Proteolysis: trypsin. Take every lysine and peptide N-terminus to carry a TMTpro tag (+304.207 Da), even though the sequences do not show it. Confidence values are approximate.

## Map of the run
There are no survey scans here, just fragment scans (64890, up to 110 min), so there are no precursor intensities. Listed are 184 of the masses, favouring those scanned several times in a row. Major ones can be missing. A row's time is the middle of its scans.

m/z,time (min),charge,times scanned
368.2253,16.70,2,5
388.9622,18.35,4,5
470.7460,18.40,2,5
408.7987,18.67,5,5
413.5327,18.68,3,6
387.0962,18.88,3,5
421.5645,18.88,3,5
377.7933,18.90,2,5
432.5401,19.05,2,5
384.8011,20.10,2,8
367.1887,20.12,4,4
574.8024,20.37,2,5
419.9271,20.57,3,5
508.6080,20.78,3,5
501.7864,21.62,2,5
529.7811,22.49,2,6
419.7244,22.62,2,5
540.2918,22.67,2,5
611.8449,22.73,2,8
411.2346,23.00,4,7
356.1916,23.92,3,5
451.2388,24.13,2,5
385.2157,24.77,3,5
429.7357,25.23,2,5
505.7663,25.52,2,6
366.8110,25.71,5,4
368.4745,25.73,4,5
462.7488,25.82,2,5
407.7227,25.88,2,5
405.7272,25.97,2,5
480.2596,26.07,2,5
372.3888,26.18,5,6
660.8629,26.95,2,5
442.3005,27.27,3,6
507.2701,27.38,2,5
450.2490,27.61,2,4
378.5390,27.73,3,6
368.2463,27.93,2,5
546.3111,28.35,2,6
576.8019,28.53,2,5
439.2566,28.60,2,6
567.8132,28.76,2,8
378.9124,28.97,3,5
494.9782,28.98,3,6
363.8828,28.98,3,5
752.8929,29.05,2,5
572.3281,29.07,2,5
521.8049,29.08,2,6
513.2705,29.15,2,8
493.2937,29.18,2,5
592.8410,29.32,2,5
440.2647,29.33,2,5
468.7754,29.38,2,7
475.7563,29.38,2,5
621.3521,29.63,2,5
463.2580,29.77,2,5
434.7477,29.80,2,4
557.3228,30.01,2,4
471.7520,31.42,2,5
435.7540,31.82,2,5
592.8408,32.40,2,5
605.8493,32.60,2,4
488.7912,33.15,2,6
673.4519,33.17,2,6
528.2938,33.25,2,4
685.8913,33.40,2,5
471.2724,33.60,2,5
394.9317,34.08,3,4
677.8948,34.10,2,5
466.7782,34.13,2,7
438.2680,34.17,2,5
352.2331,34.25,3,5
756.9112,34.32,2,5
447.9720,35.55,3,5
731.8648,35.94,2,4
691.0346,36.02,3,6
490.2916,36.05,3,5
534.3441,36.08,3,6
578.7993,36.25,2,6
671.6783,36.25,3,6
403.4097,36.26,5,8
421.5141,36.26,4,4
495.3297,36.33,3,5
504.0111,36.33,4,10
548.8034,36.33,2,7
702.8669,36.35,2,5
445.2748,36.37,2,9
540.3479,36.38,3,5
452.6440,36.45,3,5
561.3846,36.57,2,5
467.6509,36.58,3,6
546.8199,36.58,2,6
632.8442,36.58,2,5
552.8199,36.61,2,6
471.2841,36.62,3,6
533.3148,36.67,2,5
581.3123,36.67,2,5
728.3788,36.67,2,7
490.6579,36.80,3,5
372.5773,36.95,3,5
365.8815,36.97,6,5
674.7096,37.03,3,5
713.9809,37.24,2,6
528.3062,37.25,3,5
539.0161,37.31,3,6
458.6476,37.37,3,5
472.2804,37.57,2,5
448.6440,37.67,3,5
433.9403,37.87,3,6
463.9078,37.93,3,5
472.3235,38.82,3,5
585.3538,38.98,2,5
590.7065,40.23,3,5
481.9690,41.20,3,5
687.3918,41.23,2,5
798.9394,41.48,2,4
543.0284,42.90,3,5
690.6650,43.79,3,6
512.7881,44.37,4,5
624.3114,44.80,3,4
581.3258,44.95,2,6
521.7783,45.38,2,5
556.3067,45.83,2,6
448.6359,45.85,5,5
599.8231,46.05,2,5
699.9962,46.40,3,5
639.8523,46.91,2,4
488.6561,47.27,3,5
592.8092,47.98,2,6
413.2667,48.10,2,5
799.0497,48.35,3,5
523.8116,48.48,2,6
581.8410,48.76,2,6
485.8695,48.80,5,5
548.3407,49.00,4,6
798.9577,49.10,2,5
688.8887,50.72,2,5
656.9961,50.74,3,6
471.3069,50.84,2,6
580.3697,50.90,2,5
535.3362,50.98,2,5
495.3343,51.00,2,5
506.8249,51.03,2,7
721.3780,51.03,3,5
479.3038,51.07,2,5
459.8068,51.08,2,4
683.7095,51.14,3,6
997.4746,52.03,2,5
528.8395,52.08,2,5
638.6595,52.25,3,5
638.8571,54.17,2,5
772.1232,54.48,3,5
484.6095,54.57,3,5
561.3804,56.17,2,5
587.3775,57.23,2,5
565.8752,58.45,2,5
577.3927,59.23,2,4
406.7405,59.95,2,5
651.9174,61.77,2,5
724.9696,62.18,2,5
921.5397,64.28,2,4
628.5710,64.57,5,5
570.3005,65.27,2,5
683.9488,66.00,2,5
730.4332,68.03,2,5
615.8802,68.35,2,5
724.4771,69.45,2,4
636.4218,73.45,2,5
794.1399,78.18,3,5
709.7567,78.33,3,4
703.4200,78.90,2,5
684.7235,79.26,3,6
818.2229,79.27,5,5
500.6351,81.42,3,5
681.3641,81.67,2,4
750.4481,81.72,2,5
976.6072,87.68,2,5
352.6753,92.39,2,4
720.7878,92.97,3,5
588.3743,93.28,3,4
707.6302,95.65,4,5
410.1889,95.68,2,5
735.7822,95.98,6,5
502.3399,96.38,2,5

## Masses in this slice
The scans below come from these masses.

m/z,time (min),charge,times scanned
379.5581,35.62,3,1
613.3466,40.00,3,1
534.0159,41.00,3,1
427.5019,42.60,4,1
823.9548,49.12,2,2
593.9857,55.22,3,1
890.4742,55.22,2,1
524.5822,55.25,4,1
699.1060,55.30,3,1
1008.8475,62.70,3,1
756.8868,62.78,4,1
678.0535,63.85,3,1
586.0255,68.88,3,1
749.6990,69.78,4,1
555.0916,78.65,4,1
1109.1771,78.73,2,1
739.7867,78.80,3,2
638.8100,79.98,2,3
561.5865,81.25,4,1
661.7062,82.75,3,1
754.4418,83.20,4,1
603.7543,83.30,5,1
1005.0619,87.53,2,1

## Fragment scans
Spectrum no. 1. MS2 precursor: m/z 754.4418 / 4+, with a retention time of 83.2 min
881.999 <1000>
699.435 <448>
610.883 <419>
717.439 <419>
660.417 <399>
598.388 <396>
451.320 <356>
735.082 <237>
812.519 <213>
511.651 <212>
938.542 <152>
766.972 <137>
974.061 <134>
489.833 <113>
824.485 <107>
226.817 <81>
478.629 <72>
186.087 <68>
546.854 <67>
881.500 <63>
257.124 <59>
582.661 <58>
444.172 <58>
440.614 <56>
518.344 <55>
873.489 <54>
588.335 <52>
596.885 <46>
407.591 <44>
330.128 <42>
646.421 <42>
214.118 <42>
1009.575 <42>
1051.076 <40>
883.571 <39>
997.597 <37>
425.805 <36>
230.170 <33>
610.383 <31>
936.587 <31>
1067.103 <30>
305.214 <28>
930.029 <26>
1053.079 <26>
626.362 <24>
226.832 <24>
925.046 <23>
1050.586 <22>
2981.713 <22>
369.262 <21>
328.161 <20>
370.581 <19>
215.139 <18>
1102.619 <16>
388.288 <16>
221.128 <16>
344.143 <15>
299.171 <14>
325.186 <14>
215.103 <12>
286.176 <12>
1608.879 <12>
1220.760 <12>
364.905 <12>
Marked peaks: [(451.320, "y1"), (598.388, "y2"), (699.435, "y3"), (812.519, "y4"), (997.597, "y6"), (369.262, "b1++"), (425.805, "b2++"), (489.833, "b3++"), (518.344, "b4++"), (546.854, "b5++"), (1220.760, "b6"), (610.883, "b6++"), (660.417, "b7++"), (717.439, "b8++"), (766.972, "b9++"), (824.485, "b10++"), (881.999, "b11++"), (938.542, "b12++"), (974.061, "b13++"), (1009.575, "b14++"), (873.489, "b11-NH3++"), (930.029, "b12-NH3++"), (186.087, "QG internal"), (214.118, "VN internal"), (215.103, "VD internal"), (215.139, "LT internal"), (257.124, "AAN internal"), (286.176, "ALT internal"), (299.171, "LQG internal"), (328.161, "AANA internal"), (330.128, "VDD internal"), (344.143, "DDL internal"), (444.172, "NVDD internal"), (305.214, "whole tag")]
Peptide: KLQGGQVNVDDLAANALTFK, probability 0.99

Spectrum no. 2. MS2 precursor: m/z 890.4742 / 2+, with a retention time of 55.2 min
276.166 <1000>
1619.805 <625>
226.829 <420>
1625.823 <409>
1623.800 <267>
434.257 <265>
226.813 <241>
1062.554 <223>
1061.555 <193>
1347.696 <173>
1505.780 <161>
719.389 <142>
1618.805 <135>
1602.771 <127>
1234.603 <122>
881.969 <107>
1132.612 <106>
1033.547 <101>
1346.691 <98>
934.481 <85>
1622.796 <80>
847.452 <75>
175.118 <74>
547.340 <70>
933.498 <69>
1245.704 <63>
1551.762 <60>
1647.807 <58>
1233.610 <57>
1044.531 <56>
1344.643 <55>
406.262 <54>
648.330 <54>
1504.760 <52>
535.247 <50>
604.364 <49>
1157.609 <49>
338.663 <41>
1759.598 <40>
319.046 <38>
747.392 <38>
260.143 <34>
Marked peaks: [(175.118, "y1"), (276.166, "y2"), (535.247, "y5"), (648.330, "y6"), (747.392, "y7"), (933.498, "y9"), (1061.555, "y10"), (1233.610, "y12"), (1346.691, "y13"), (434.257, "b1"), (547.340, "b2"), (604.364, "b3"), (719.389, "b4"), (847.452, "b5"), (934.481, "b6"), (1033.547, "b7"), (1132.612, "b8"), (1245.704, "b9"), (1044.531, "y10-NH3"), (406.262, "a1"), (881.969, "p-NH3++"), (1062.554, "y10 M+1")]
Peptide: ELGDQSVVISGDTR, probability 0.99

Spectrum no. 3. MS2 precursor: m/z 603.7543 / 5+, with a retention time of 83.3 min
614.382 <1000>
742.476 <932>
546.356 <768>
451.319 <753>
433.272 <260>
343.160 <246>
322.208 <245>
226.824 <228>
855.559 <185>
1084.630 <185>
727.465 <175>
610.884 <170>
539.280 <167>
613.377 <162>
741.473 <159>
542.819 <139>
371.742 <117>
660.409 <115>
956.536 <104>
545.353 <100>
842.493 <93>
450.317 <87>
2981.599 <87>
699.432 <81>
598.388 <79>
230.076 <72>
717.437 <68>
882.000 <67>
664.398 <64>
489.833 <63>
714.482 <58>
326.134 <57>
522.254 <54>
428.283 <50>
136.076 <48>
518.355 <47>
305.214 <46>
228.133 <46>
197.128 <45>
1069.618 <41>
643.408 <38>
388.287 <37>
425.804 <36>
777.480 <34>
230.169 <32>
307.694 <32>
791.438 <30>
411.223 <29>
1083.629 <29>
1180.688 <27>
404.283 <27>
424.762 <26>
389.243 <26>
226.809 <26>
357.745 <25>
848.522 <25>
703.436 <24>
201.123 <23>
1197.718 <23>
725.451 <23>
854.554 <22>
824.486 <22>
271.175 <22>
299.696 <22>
The same neutral mass as scan 1, at another charge and at about the same time. Recurring here: that scan's b6++, b7++, b8++, b10++, b11++, y1, y2 and y3.
Marked peaks: [(451.319, "y1"), (598.388, "y2"), (299.696, "y2++"), (699.432, "y3"), (791.438, "y12++"), (425.804, "b2++"), (489.833, "b3++"), (610.884, "b6++"), (660.409, "b7++"), (717.437, "b8++"), (824.486, "b10++"), (882.000, "b11++"), (433.272, "y5-H2O++"), (305.214, "whole tag")]
Peptide: KLQGGQVNVDDLAANALTFK, probability 0.99
Probably mixed in: QLPVLNDLYK (3+, m/z 604.37): b2 546.356, y2 614.382, b3 643.408, y3 727.465, b4 742.476, y4 842.493, b5 855.559, y5 956.536, y6 1069.618, b7 1084.630, b8 1197.718

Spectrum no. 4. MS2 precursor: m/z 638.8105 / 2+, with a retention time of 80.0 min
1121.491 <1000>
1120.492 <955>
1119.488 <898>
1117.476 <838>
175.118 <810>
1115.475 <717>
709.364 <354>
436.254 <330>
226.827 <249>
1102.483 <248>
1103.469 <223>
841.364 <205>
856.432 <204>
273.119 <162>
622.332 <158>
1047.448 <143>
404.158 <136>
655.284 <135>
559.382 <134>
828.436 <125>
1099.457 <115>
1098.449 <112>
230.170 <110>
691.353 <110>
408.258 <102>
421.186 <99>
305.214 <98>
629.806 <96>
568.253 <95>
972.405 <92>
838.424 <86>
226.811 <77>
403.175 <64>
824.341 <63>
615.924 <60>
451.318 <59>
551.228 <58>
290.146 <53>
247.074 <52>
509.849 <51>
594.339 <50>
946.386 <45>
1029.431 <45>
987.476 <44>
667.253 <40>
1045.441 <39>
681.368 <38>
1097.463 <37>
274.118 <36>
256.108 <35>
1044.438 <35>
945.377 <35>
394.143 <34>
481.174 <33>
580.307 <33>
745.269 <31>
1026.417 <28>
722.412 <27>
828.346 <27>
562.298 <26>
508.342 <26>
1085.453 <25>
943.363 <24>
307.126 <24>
Marked peaks: [(175.118, "y1"), (290.146, "y2"), (421.186, "y3"), (568.253, "y4"), (655.284, "y5"), (841.364, "y6"), (436.254, "b1"), (622.332, "b2"), (709.364, "b3"), (856.432, "b4"), (987.476, "b5"), (273.119, "y2-NH3"), (403.175, "y3-H2O"), (404.158, "y3-NH3"), (551.228, "y4-NH3"), (824.341, "y6-NH3"), (691.353, "b3-H2O"), (838.424, "b4-H2O"), (408.258, "a1"), (594.339, "a2"), (681.368, "a3"), (828.436, "a4"), (629.806, "p-H2O++"), (394.143, "FMD internal"), (481.174, "SFMD internal"), (305.214, "whole tag")]
Peptide: MWSFMDR, probability 0.99

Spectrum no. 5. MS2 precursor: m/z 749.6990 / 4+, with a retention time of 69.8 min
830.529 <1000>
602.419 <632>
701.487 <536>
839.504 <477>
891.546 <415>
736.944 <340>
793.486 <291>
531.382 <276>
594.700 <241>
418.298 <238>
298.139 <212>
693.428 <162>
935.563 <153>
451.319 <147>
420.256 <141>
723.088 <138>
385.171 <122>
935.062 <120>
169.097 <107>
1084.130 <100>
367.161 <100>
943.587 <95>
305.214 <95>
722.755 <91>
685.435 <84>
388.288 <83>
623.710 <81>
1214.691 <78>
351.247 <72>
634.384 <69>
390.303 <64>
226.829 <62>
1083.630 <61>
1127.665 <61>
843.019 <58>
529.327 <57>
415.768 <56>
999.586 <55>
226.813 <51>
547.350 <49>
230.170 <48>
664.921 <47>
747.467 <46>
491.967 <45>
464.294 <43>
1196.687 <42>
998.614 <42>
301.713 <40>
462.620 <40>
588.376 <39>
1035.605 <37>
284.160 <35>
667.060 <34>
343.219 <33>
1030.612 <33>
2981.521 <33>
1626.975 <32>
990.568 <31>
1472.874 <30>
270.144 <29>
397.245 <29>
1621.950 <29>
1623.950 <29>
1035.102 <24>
Marked peaks: [(451.319, "y1"), (588.376, "y2"), (685.435, "y3"), (343.219, "y3++"), (839.504, "y5"), (420.256, "y5++"), (664.921, "y7++"), (693.428, "y8++"), (462.620, "y8+++"), (1472.874, "y9"), (736.944, "y9++"), (793.486, "y10++"), (529.327, "y10+++"), (843.019, "y11++"), (891.546, "y12++"), (594.700, "y12+++"), (935.062, "y13++"), (623.710, "y13+++"), (999.586, "y14++"), (1035.102, "y15++"), (1083.630, "y16++"), (722.755, "y16+++"), (418.298, "b1"), (531.382, "b2"), (602.419, "b3"), (701.487, "b4"), (830.529, "b5"), (998.614, "b7"), (1127.665, "b8"), (1214.691, "b9"), (1196.687, "b9-H2O"), (390.303, "a1"), (169.097, "PA internal"), (284.160, "SPV internal"), (298.139, "EPA internal"), (385.171, "PAES internal"), (397.245, "SPVL internal"), (547.350, "GGK internal"), (634.384, "SGGK internal"), (305.214, "whole tag"), (723.088, "y16+++ M+1"), (935.563, "y13++ M+1"), (1035.605, "y15++ M+1"), (1084.130, "y16++ M+1")]
Peptide: IIAVEPAESPVLSGGKPGPHK, probability 0.99

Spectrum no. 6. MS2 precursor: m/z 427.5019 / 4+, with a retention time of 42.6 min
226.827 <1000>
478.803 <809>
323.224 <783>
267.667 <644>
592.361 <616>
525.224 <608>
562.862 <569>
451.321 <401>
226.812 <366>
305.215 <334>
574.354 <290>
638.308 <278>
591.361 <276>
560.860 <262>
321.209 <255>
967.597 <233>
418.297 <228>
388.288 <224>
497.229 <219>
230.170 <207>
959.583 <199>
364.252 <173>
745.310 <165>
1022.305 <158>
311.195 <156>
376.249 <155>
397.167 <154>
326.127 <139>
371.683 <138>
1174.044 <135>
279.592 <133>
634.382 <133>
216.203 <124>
Marked peaks: -
Peptide: no peptide assigned

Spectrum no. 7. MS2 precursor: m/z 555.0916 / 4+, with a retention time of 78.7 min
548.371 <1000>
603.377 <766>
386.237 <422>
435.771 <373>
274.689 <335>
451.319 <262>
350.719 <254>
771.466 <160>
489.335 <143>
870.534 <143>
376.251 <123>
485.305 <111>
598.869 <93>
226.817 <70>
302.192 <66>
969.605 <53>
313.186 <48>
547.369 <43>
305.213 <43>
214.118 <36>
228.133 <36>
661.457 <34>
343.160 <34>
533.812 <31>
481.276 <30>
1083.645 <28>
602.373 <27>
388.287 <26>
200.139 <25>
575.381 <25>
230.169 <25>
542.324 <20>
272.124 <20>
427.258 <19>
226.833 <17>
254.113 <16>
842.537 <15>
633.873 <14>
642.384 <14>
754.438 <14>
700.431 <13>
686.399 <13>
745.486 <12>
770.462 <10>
Marked peaks: [(451.319, "y1"), (548.371, "y2"), (274.689, "y2++"), (661.457, "y3"), (376.251, "b1"), (489.335, "b2"), (603.377, "b3"), (700.431, "b4"), (771.466, "b5"), (870.534, "b6"), (969.605, "b7"), (1083.645, "b8"), (754.438, "b5-NH3"), (575.381, "a3"), (842.537, "a6"), (200.139, "IN-CO internal"), (214.118, "VN internal"), (228.133, "IN internal"), (313.186, "VVN internal"), (481.276, "PAVVN internal"), (305.213, "whole tag")]
Peptide: AINPAVVNISTTAIPK, probability 0.99

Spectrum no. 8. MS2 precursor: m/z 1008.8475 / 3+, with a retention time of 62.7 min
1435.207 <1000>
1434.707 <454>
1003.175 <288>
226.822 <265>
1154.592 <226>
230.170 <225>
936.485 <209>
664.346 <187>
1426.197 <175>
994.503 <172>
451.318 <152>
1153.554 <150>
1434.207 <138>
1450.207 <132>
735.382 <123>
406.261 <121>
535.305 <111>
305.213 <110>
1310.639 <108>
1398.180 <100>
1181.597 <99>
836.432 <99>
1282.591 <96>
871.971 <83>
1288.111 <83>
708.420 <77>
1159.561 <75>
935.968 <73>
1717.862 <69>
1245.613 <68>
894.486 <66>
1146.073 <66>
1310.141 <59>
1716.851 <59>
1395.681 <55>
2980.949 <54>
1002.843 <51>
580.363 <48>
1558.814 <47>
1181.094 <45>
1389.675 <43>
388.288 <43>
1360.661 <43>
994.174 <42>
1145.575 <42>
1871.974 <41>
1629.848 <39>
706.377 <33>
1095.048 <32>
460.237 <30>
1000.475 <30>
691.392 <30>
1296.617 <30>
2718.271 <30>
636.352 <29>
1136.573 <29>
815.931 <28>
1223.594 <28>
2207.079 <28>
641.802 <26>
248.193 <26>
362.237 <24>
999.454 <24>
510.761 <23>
Marked peaks: [(451.318, "y1"), (580.363, "y2"), (708.420, "y3"), (894.486, "y5"), (1154.592, "y7"), (706.377, "y9++"), (1558.814, "y10"), (1629.848, "y11"), (871.971, "y12++"), (1871.974, "y13"), (936.485, "y13++"), (1095.048, "y16++"), (1145.575, "y17++"), (1181.094, "y18++"), (1245.613, "y19++"), (1310.141, "y20++"), (406.261, "b1"), (535.305, "b2"), (664.346, "b3"), (735.382, "b4"), (836.432, "b5"), (1153.554, "b8"), (1282.591, "b9"), (1395.681, "b10"), (935.968, "b14++"), (691.392, "y3-NH3"), (636.352, "a3"), (1002.843, "p-H2O+++"), (1003.175, "p-NH3+++"), (305.213, "whole tag"), (1146.073, "y17++ M+1"), (1181.597, "y18++ M+1"), (1310.639, "y20++ M+1")]
Peptide: TEQ(+0.98)ATTTDELAFTRPYGEQEK, probability 0.99

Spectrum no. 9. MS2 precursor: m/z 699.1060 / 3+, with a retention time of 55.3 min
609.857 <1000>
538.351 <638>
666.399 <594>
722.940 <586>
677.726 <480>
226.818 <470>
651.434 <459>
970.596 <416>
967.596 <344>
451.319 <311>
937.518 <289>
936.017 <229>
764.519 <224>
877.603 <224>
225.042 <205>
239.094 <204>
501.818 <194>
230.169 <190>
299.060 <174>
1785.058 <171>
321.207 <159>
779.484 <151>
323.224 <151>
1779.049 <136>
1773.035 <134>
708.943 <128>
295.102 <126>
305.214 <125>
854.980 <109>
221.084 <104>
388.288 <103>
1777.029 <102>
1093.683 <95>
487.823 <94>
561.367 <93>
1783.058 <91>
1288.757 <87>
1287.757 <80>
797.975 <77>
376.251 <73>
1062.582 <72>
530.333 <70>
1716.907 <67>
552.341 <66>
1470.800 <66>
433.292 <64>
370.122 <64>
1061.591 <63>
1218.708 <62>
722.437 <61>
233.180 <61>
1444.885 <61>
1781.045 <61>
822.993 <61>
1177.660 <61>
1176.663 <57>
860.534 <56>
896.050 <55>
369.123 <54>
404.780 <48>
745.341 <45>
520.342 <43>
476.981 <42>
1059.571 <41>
Marked peaks: [(451.319, "y1"), (538.351, "y2"), (651.434, "y3"), (764.519, "y4"), (877.603, "y5"), (1093.683, "y7"), (1287.757, "y9"), (860.534, "y10++"), (376.251, "b1"), (404.780, "b2++"), (433.292, "b3++"), (501.818, "b4++"), (552.341, "b5++"), (1218.708, "b6"), (609.857, "b6++"), (666.399, "b7++"), (1444.885, "b8"), (722.940, "b8++"), (779.484, "b9++"), (822.993, "b10++"), (520.342, "y2-H2O"), (305.214, "whole tag"), (1288.757, "y9 M+1")]
Peptide: AKGHTDLLISK, probability 0.99

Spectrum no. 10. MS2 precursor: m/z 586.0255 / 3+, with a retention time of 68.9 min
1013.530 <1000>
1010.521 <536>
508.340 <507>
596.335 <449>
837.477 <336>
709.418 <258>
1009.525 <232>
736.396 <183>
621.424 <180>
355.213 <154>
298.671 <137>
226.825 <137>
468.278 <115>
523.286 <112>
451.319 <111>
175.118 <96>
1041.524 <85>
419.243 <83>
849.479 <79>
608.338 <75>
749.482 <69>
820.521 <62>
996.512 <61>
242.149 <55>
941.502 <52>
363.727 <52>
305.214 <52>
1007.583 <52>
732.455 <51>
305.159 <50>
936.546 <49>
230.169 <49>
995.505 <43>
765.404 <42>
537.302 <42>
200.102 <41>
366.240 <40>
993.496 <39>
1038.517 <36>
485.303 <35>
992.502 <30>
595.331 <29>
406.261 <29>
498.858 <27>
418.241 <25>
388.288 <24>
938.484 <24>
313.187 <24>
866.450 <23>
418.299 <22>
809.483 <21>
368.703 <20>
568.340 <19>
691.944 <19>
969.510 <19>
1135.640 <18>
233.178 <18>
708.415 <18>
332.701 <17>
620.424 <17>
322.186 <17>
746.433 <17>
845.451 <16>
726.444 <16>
Marked peaks: [(451.319, "y1"), (508.340, "y2"), (621.424, "y3"), (749.482, "y4"), (820.521, "y5"), (468.278, "b1"), (596.335, "b2"), (709.418, "b3"), (837.477, "b4"), (936.546, "b5"), (1007.583, "b6"), (1135.640, "b7"), (732.455, "y4-NH3"), (568.340, "a2"), (809.483, "a4"), (313.187, "AQL internal"), (305.214, "whole tag")]
Peptide: YQLQVAQLGK, probability 0.99
Probably mixed in: TMAQLFR (2+, m/z 585.84): y1 175.118, y2 322.186, b2 537.302, b3 608.338, b4 736.396, y6 765.404, b5 849.479

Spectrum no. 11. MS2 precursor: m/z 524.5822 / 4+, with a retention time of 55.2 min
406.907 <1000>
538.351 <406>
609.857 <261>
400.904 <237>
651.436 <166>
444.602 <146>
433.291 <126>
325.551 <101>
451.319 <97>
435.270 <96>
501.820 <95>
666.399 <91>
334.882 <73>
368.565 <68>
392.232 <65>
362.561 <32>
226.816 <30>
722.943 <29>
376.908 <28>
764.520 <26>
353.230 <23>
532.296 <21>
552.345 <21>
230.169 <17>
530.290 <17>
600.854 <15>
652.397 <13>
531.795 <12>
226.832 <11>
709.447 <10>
Same neutral mass as scan 9, in a different charge state and at about the same time. The peaks in common include that scan's b5++, b6++, b7++, b8++, y1, y2, y3 and y4.
Marked peaks: [(451.319, "y1"), (538.351, "y2"), (651.436, "y3"), (764.520, "y4"), (433.291, "b3++"), (501.820, "b4++"), (334.882, "b4+++"), (552.345, "b5++"), (368.565, "b5+++"), (609.857, "b6++"), (406.907, "b6+++"), (666.399, "b7++"), (444.602, "b7+++"), (722.943, "b8++"), (600.854, "b6-H2O++")]
Peptide: AKGHTDLLISK, probability 0.99

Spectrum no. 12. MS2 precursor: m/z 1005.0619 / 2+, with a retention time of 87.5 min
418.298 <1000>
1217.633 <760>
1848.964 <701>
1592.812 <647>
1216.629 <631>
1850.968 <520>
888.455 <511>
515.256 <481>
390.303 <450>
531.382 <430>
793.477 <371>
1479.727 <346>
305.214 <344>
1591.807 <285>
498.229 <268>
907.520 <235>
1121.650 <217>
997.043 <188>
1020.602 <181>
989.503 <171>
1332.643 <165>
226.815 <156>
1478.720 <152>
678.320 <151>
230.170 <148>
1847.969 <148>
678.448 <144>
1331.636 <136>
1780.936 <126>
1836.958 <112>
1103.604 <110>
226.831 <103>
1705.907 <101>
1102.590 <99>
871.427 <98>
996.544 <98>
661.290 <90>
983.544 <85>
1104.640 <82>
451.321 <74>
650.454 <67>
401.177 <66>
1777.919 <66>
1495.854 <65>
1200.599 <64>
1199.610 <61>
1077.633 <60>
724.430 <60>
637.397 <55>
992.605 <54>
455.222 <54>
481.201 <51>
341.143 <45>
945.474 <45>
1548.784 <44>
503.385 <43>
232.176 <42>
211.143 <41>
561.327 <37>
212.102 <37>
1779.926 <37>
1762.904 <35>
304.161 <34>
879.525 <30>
Marked peaks: [(304.161, "y2"), (515.256, "y4"), (678.320, "y5"), (888.455, "y7"), (989.503, "y8"), (1102.590, "y9"), (1216.629, "y10"), (1478.720, "y12"), (1591.807, "y13"), (418.298, "b1"), (531.382, "b2"), (678.448, "b3"), (793.477, "b4"), (907.520, "b5"), (1020.602, "b6"), (1121.650, "b7"), (401.177, "y3-NH3"), (498.229, "y4-NH3"), (661.290, "y5-NH3"), (871.427, "y7-NH3"), (1199.610, "y10-NH3"), (390.303, "a1"), (503.385, "a2"), (650.454, "a3"), (879.525, "a5"), (992.605, "a6"), (996.544, "p-NH3++"), (211.143, "PL internal"), (212.102, "PN internal"), (341.143, "PNE internal"), (305.214, "whole tag"), (997.043, "p-NH3++ M+1"), (1217.633, "y10 M+1")]
Peptide: ILFDNLTPLYPNER, probability 0.90

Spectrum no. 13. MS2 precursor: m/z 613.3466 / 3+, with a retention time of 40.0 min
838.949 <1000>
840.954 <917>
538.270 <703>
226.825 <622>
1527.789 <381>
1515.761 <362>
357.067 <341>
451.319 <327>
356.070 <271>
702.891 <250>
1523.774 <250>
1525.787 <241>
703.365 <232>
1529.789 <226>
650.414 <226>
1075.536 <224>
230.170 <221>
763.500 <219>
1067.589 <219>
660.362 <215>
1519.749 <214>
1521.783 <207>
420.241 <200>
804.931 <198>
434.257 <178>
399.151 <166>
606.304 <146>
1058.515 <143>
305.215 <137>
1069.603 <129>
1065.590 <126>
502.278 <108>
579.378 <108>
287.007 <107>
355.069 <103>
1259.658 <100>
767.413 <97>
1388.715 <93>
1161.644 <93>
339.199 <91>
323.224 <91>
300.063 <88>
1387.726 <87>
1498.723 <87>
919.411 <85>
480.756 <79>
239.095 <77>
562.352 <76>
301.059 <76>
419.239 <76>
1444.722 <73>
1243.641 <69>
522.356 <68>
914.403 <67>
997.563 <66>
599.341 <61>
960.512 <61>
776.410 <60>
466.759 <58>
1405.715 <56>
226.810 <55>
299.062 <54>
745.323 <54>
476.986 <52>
Marked peaks: [(451.319, "y1"), (579.378, "y2"), (650.414, "y3"), (763.500, "y4"), (1161.644, "y8"), (702.891, "y10++"), (434.257, "b1"), (339.199, "b3++"), (960.512, "b6"), (480.756, "b6++"), (1075.536, "b7"), (538.270, "b7++"), (1259.658, "b9"), (1387.726, "b10"), (562.352, "y2-NH3"), (660.362, "b3-NH3"), (1058.515, "b7-NH3"), (399.151, "PGED internal"), (305.215, "whole tag")]
Peptide: ESRPGEDIAQK, probability 0.99

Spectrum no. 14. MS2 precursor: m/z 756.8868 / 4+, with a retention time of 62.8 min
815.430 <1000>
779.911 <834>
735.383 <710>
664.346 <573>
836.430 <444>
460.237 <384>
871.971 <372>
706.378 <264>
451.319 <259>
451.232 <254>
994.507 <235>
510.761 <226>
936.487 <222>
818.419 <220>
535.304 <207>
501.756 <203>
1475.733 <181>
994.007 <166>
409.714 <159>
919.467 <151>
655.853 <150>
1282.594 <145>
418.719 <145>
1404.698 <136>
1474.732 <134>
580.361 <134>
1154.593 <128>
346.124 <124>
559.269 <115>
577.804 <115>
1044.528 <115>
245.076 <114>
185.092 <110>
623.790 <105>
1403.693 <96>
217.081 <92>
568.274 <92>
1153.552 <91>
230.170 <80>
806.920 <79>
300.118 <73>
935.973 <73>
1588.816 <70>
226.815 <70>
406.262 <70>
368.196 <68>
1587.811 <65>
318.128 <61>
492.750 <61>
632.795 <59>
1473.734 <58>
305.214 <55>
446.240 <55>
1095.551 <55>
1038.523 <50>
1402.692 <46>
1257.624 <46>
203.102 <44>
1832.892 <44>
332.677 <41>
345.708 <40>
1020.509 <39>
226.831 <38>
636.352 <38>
The same neutral mass as scan 8, at another charge and at about the same time. Recurring here: that scan's b9, b14++, y1, y2, y7, y9++, y12++ and y13++.
Marked peaks: [(451.319, "y1"), (580.361, "y2"), (1154.593, "y7"), (577.804, "y7++"), (655.853, "y8++"), (706.378, "y9++"), (779.911, "y10++"), (815.430, "y11++"), (871.971, "y12++"), (936.487, "y13++"), (994.007, "y14++"), (1044.528, "y15++"), (406.262, "b1"), (535.304, "b2"), (664.346, "b3"), (735.383, "b4"), (836.430, "b5"), (1038.523, "b7"), (1153.552, "b8"), (1282.594, "b9"), (935.973, "b14++"), (345.708, "y3-H2O++"), (806.920, "y11-NH3++"), (818.419, "b5-H2O"), (919.467, "b6-H2O"), (1020.509, "b7-H2O"), (636.352, "a3"), (185.092, "TT-H2O internal"), (203.102, "TT internal"), (217.081, "TD internal"), (245.076, "DE internal"), (300.118, "TTD-H2O internal"), (318.128, "TTD internal"), (346.124, "TDE internal"), (305.214, "whole tag"), (994.507, "y14++ M+1")]
Peptide: TEQ(+0.98)ATTTDELAFTRPYGEQEK, probability 0.99

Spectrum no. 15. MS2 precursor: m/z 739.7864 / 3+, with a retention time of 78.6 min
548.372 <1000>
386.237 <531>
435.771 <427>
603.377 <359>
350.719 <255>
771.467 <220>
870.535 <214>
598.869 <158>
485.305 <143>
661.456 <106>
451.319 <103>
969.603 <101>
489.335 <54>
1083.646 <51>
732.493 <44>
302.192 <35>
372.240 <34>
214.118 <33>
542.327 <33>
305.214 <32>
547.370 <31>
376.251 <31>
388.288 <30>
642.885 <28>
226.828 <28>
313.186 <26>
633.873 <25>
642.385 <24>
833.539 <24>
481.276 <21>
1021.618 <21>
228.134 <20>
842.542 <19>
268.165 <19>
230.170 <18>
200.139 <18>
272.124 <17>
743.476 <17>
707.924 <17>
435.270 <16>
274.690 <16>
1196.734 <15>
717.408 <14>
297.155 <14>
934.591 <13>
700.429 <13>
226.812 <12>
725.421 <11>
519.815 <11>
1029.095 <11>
The same neutral mass as scan 7, in a different charge state and at about the same time. The peaks in common include that scan's b5, b6, b7, b8, y1, y2, y2++ and y3.
Marked peaks: [(451.319, "y1"), (548.372, "y2"), (274.690, "y2++"), (661.456, "y3"), (732.493, "y4"), (833.539, "y5"), (934.591, "y6"), (1021.618, "y7"), (376.251, "b1"), (489.335, "b2"), (603.377, "b3"), (700.429, "b4"), (771.467, "b5"), (870.535, "b6"), (969.603, "b7"), (1083.646, "b8"), (1196.734, "b9"), (743.476, "a5"), (842.542, "a6"), (200.139, "IN-CO internal"), (214.118, "VN internal"), (228.134, "IN internal"), (268.165, "PAV internal"), (313.186, "VVN internal"), (481.276, "PAVVN internal"), (305.214, "whole tag")]
Peptide: AINPAVVNISTTAIPK, probability 0.99

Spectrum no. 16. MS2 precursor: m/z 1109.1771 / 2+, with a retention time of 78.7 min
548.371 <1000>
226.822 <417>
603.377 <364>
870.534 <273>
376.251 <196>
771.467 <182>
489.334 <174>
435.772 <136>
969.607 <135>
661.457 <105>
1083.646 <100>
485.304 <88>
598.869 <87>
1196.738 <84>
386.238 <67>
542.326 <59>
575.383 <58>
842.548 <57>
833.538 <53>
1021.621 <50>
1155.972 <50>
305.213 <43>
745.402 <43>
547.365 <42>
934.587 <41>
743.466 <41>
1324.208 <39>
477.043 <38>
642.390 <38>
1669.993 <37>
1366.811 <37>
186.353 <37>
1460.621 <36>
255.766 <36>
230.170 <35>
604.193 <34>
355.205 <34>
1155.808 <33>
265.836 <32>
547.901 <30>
Same neutral mass as scan 15, in a different charge state and at about the same time. Recurring here: that scan's b7, b8, b9, y2, y3, y5, y6 and y7.
Marked peaks: [(548.371, "y2"), (661.457, "y3"), (833.538, "y5"), (934.587, "y6"), (1021.621, "y7"), (376.251, "b1"), (489.334, "b2"), (603.377, "b3"), (771.467, "b5"), (870.534, "b6"), (969.607, "b7"), (1083.646, "b8"), (1196.738, "b9"), (1366.811, "b11-H2O"), (575.383, "a3"), (743.466, "a5"), (305.213, "whole tag")]
Peptide: AINPAVVNISTTAIPK, probability 0.99

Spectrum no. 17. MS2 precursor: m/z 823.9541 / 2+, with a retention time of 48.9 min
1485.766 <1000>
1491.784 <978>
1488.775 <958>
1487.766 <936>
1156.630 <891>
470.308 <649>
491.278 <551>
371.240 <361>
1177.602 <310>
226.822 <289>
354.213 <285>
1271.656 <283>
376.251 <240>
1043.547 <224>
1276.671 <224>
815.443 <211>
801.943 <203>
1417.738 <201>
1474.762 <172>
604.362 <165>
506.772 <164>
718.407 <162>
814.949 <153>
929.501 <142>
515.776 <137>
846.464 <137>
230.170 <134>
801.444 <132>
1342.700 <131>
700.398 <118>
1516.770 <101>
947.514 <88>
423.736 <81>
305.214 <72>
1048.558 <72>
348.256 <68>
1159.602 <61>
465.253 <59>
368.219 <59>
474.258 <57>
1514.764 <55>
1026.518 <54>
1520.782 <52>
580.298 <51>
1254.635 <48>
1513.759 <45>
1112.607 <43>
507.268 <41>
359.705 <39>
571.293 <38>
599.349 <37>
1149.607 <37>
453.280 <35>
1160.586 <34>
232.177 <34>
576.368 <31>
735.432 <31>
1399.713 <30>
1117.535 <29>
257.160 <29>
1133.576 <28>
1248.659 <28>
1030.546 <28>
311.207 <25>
Marked peaks: [(371.240, "y3"), (470.308, "y4"), (599.349, "y5"), (700.398, "y6"), (801.444, "y7"), (929.501, "y8"), (465.253, "y8++"), (1043.547, "y9"), (1156.630, "y10"), (1271.656, "y11"), (376.251, "b1"), (491.278, "b2"), (604.362, "b3"), (718.407, "b4"), (846.464, "b5"), (947.514, "b6"), (1048.558, "b7"), (1177.602, "b8"), (1276.671, "b9"), (257.160, "y2-NH3"), (354.213, "y3-NH3"), (453.280, "y4-NH3"), (1026.518, "y9-NH3"), (1254.635, "y11-NH3"), (1030.546, "b7-H2O"), (348.256, "a1"), (576.368, "a3"), (1149.607, "a8"), (814.949, "p-H2O++"), (815.443, "p-NH3++"), (305.214, "whole tag")]
Peptide: ADINQTTEVPVR, probability 0.99

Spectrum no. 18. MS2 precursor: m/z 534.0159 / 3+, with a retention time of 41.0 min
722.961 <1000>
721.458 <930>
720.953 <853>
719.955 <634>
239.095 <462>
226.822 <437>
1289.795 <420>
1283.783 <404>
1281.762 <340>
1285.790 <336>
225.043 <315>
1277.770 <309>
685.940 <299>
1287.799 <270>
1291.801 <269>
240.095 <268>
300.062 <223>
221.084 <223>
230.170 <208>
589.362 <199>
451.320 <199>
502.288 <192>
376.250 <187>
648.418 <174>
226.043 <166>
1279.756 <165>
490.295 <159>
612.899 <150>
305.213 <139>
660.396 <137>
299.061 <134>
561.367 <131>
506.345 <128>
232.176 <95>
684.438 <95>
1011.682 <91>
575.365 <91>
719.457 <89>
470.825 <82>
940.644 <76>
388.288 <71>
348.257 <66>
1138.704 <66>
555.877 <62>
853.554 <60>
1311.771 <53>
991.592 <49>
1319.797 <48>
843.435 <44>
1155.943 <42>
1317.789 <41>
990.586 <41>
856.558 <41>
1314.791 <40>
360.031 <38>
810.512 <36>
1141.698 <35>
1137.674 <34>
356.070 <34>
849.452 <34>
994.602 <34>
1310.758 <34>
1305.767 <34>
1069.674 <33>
Marked peaks: [(451.320, "y1"), (940.644, "y3"), (470.825, "y3++"), (1011.682, "y4"), (506.345, "y4++"), (555.877, "y5++"), (612.899, "y6++"), (376.250, "b1"), (490.295, "b2"), (589.362, "b3"), (660.396, "b4"), (575.365, "b6++"), (348.257, "a1"), (561.367, "a3"), (305.213, "whole tag")]
Peptide: ANVAGKK, probability 0.90

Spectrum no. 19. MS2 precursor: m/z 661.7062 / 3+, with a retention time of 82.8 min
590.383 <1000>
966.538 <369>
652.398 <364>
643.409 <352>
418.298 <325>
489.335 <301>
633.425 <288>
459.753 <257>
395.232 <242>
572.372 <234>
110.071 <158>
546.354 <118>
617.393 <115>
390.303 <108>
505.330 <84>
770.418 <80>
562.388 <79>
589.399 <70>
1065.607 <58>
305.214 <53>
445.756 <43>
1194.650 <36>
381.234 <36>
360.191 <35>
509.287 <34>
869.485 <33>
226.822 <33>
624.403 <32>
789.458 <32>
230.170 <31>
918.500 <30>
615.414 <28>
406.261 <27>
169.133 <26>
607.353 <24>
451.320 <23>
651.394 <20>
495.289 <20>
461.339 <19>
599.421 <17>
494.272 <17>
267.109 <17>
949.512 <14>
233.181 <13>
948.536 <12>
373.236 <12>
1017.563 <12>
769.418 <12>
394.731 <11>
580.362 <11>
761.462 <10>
Marked peaks: [(494.272, "y4"), (607.353, "y5"), (770.418, "y6"), (869.485, "y7"), (966.538, "y8"), (1065.607, "y9"), (1194.650, "y10"), (406.261, "b1"), (505.330, "b2"), (652.398, "b3"), (789.458, "b4"), (395.232, "b4++"), (918.500, "b5"), (459.753, "b5++"), (1017.563, "b6"), (509.287, "b6++"), (948.536, "y8-H2O"), (949.512, "y8-NH3"), (624.403, "a3"), (761.462, "a4"), (360.191, "PVY internal"), (110.071, "immonium H"), (305.214, "whole tag")]
Peptide: TVFHEVPVYLTFAR, probability 0.99

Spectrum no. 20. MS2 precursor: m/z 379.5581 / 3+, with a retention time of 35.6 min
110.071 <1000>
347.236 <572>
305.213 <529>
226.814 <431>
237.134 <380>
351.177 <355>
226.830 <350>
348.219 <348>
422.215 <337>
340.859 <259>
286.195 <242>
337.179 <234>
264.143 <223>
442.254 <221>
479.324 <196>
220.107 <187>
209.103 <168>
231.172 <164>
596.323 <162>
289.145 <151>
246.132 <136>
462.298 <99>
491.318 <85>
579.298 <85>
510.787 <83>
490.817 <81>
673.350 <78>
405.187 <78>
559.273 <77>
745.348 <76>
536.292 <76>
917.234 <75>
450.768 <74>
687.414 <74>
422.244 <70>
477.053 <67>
Marked peaks: -
Peptide: not identified

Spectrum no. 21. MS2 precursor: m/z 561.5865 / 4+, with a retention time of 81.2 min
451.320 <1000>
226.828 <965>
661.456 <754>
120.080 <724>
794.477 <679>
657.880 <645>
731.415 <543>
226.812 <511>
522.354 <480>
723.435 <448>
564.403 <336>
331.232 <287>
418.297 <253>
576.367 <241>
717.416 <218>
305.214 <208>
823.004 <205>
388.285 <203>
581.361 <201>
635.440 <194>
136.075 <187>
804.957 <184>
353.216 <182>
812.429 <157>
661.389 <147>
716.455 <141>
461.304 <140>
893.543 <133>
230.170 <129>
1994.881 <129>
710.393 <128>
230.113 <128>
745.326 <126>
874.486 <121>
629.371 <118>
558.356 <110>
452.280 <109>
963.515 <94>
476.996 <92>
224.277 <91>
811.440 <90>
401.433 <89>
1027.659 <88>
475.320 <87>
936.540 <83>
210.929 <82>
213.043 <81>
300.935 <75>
Marked peaks: [(451.320, "y1"), (522.354, "y2"), (635.440, "y3"), (418.297, "b1"), (581.361, "b2"), (629.371, "b5++"), (657.880, "b6++"), (731.415, "b7++"), (120.080, "immonium F"), (136.075, "immonium Y"), (305.214, "whole tag")]
Peptide: LYEDKGFFLAK, probability 0.99
Probably mixed in: GLTFAVEPIK (3+, m/z 561.68): b2 475.320, y2 564.403, b3 576.367, y3 661.456, b4 723.435, b5 794.477, b6 893.543

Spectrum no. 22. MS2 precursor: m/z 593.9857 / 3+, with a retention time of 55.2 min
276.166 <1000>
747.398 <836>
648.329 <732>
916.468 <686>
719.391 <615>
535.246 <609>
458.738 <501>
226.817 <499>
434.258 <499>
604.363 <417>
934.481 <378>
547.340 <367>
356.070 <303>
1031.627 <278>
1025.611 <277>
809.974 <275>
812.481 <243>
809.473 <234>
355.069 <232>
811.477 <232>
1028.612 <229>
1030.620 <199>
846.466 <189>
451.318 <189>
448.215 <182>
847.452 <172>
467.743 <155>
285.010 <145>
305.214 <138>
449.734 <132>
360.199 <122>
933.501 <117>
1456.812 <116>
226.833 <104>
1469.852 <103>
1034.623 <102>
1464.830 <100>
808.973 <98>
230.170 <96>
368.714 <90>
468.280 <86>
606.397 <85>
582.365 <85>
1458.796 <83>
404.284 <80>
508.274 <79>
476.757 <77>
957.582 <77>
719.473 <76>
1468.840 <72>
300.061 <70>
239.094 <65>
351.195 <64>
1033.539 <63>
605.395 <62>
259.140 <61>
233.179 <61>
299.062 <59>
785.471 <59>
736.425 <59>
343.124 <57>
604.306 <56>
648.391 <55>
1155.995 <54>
The same neutral mass as scan 2, at another charge and at about the same time. Recurring here: that scan's b5, b6, b7, y2, y5, y6, y7 and y9.
Marked peaks: [(276.166, "y2"), (448.215, "y4"), (535.246, "y5"), (648.329, "y6"), (747.398, "y7"), (846.466, "y8"), (933.501, "y9"), (434.258, "b1"), (547.340, "b2"), (604.363, "b3"), (719.391, "b4"), (847.452, "b5"), (934.481, "b6"), (1033.539, "b7"), (259.140, "y2-NH3"), (458.738, "y9-NH3++"), (916.468, "b6-H2O"), (305.214, "whole tag")]
Peptide: ELGDQSVVISGDTR, probability 0.99

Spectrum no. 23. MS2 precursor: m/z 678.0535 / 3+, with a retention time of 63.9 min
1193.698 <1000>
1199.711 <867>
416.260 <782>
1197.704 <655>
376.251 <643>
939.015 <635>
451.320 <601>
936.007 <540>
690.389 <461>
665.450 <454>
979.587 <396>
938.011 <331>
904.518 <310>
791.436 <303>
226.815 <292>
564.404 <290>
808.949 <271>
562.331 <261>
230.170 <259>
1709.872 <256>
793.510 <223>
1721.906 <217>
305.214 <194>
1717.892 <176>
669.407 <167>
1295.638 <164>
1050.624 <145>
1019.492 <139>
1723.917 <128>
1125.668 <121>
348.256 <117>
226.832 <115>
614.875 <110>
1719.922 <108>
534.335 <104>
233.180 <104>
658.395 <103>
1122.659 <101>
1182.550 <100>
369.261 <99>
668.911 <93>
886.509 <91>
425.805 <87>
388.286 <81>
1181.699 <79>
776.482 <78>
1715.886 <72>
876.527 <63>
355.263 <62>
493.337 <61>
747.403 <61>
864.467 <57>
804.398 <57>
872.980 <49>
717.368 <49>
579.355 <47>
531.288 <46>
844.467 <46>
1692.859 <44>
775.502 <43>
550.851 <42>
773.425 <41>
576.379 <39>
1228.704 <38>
Marked peaks: [(416.260, "y4"), (531.288, "y5"), (717.368, "y6"), (804.398, "y7"), (1019.492, "y9"), (1182.550, "y10"), (1295.638, "y11"), (369.261, "b1++"), (425.805, "b2++"), (550.851, "b4++"), (614.875, "b5++"), (658.395, "b6++"), (808.949, "b8++"), (844.467, "b9++"), (872.980, "b10++"), (864.467, "b10-NH3++"), (305.214, "whole tag")]
Peptide: KLYSQSWDAGLR, probability 0.99

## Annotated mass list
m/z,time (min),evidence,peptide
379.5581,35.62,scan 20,unknown
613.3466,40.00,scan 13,ESRPGEDIAQK
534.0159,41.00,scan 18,ANVAGKK
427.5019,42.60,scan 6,unknown
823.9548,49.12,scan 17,ADINQTTEVPVR
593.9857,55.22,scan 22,ELGDQSVVISGDTR
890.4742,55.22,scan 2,ELGDQSVVISGDTR
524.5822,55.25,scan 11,AKGHTDLLISK
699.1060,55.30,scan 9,AKGHTDLLISK
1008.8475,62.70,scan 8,TEQ(+0.98)ATTTDELAFTRPYGEQEK
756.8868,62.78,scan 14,TEQ(+0.98)ATTTDELAFTRPYGEQEK
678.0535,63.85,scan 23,KLYSQSWDAGLR
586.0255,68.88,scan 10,YQLQVAQLGK
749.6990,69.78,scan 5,IIAVEPAESPVLSGGKPGPHK
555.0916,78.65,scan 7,AINPAVVNISTTAIPK
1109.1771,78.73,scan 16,AINPAVVNISTTAIPK
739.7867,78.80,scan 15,AINPAVVNISTTAIPK
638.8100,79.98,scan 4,MWSFMDR
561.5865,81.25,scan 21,LYEDKGFFLAK
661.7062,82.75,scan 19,TVFHEVPVYLTFAR
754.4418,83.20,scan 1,KLQGGQVNVDDLAANALTFK
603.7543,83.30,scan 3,KLQGGQVNVDDLAANALTFK
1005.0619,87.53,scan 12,ILFDNLTPLYPNER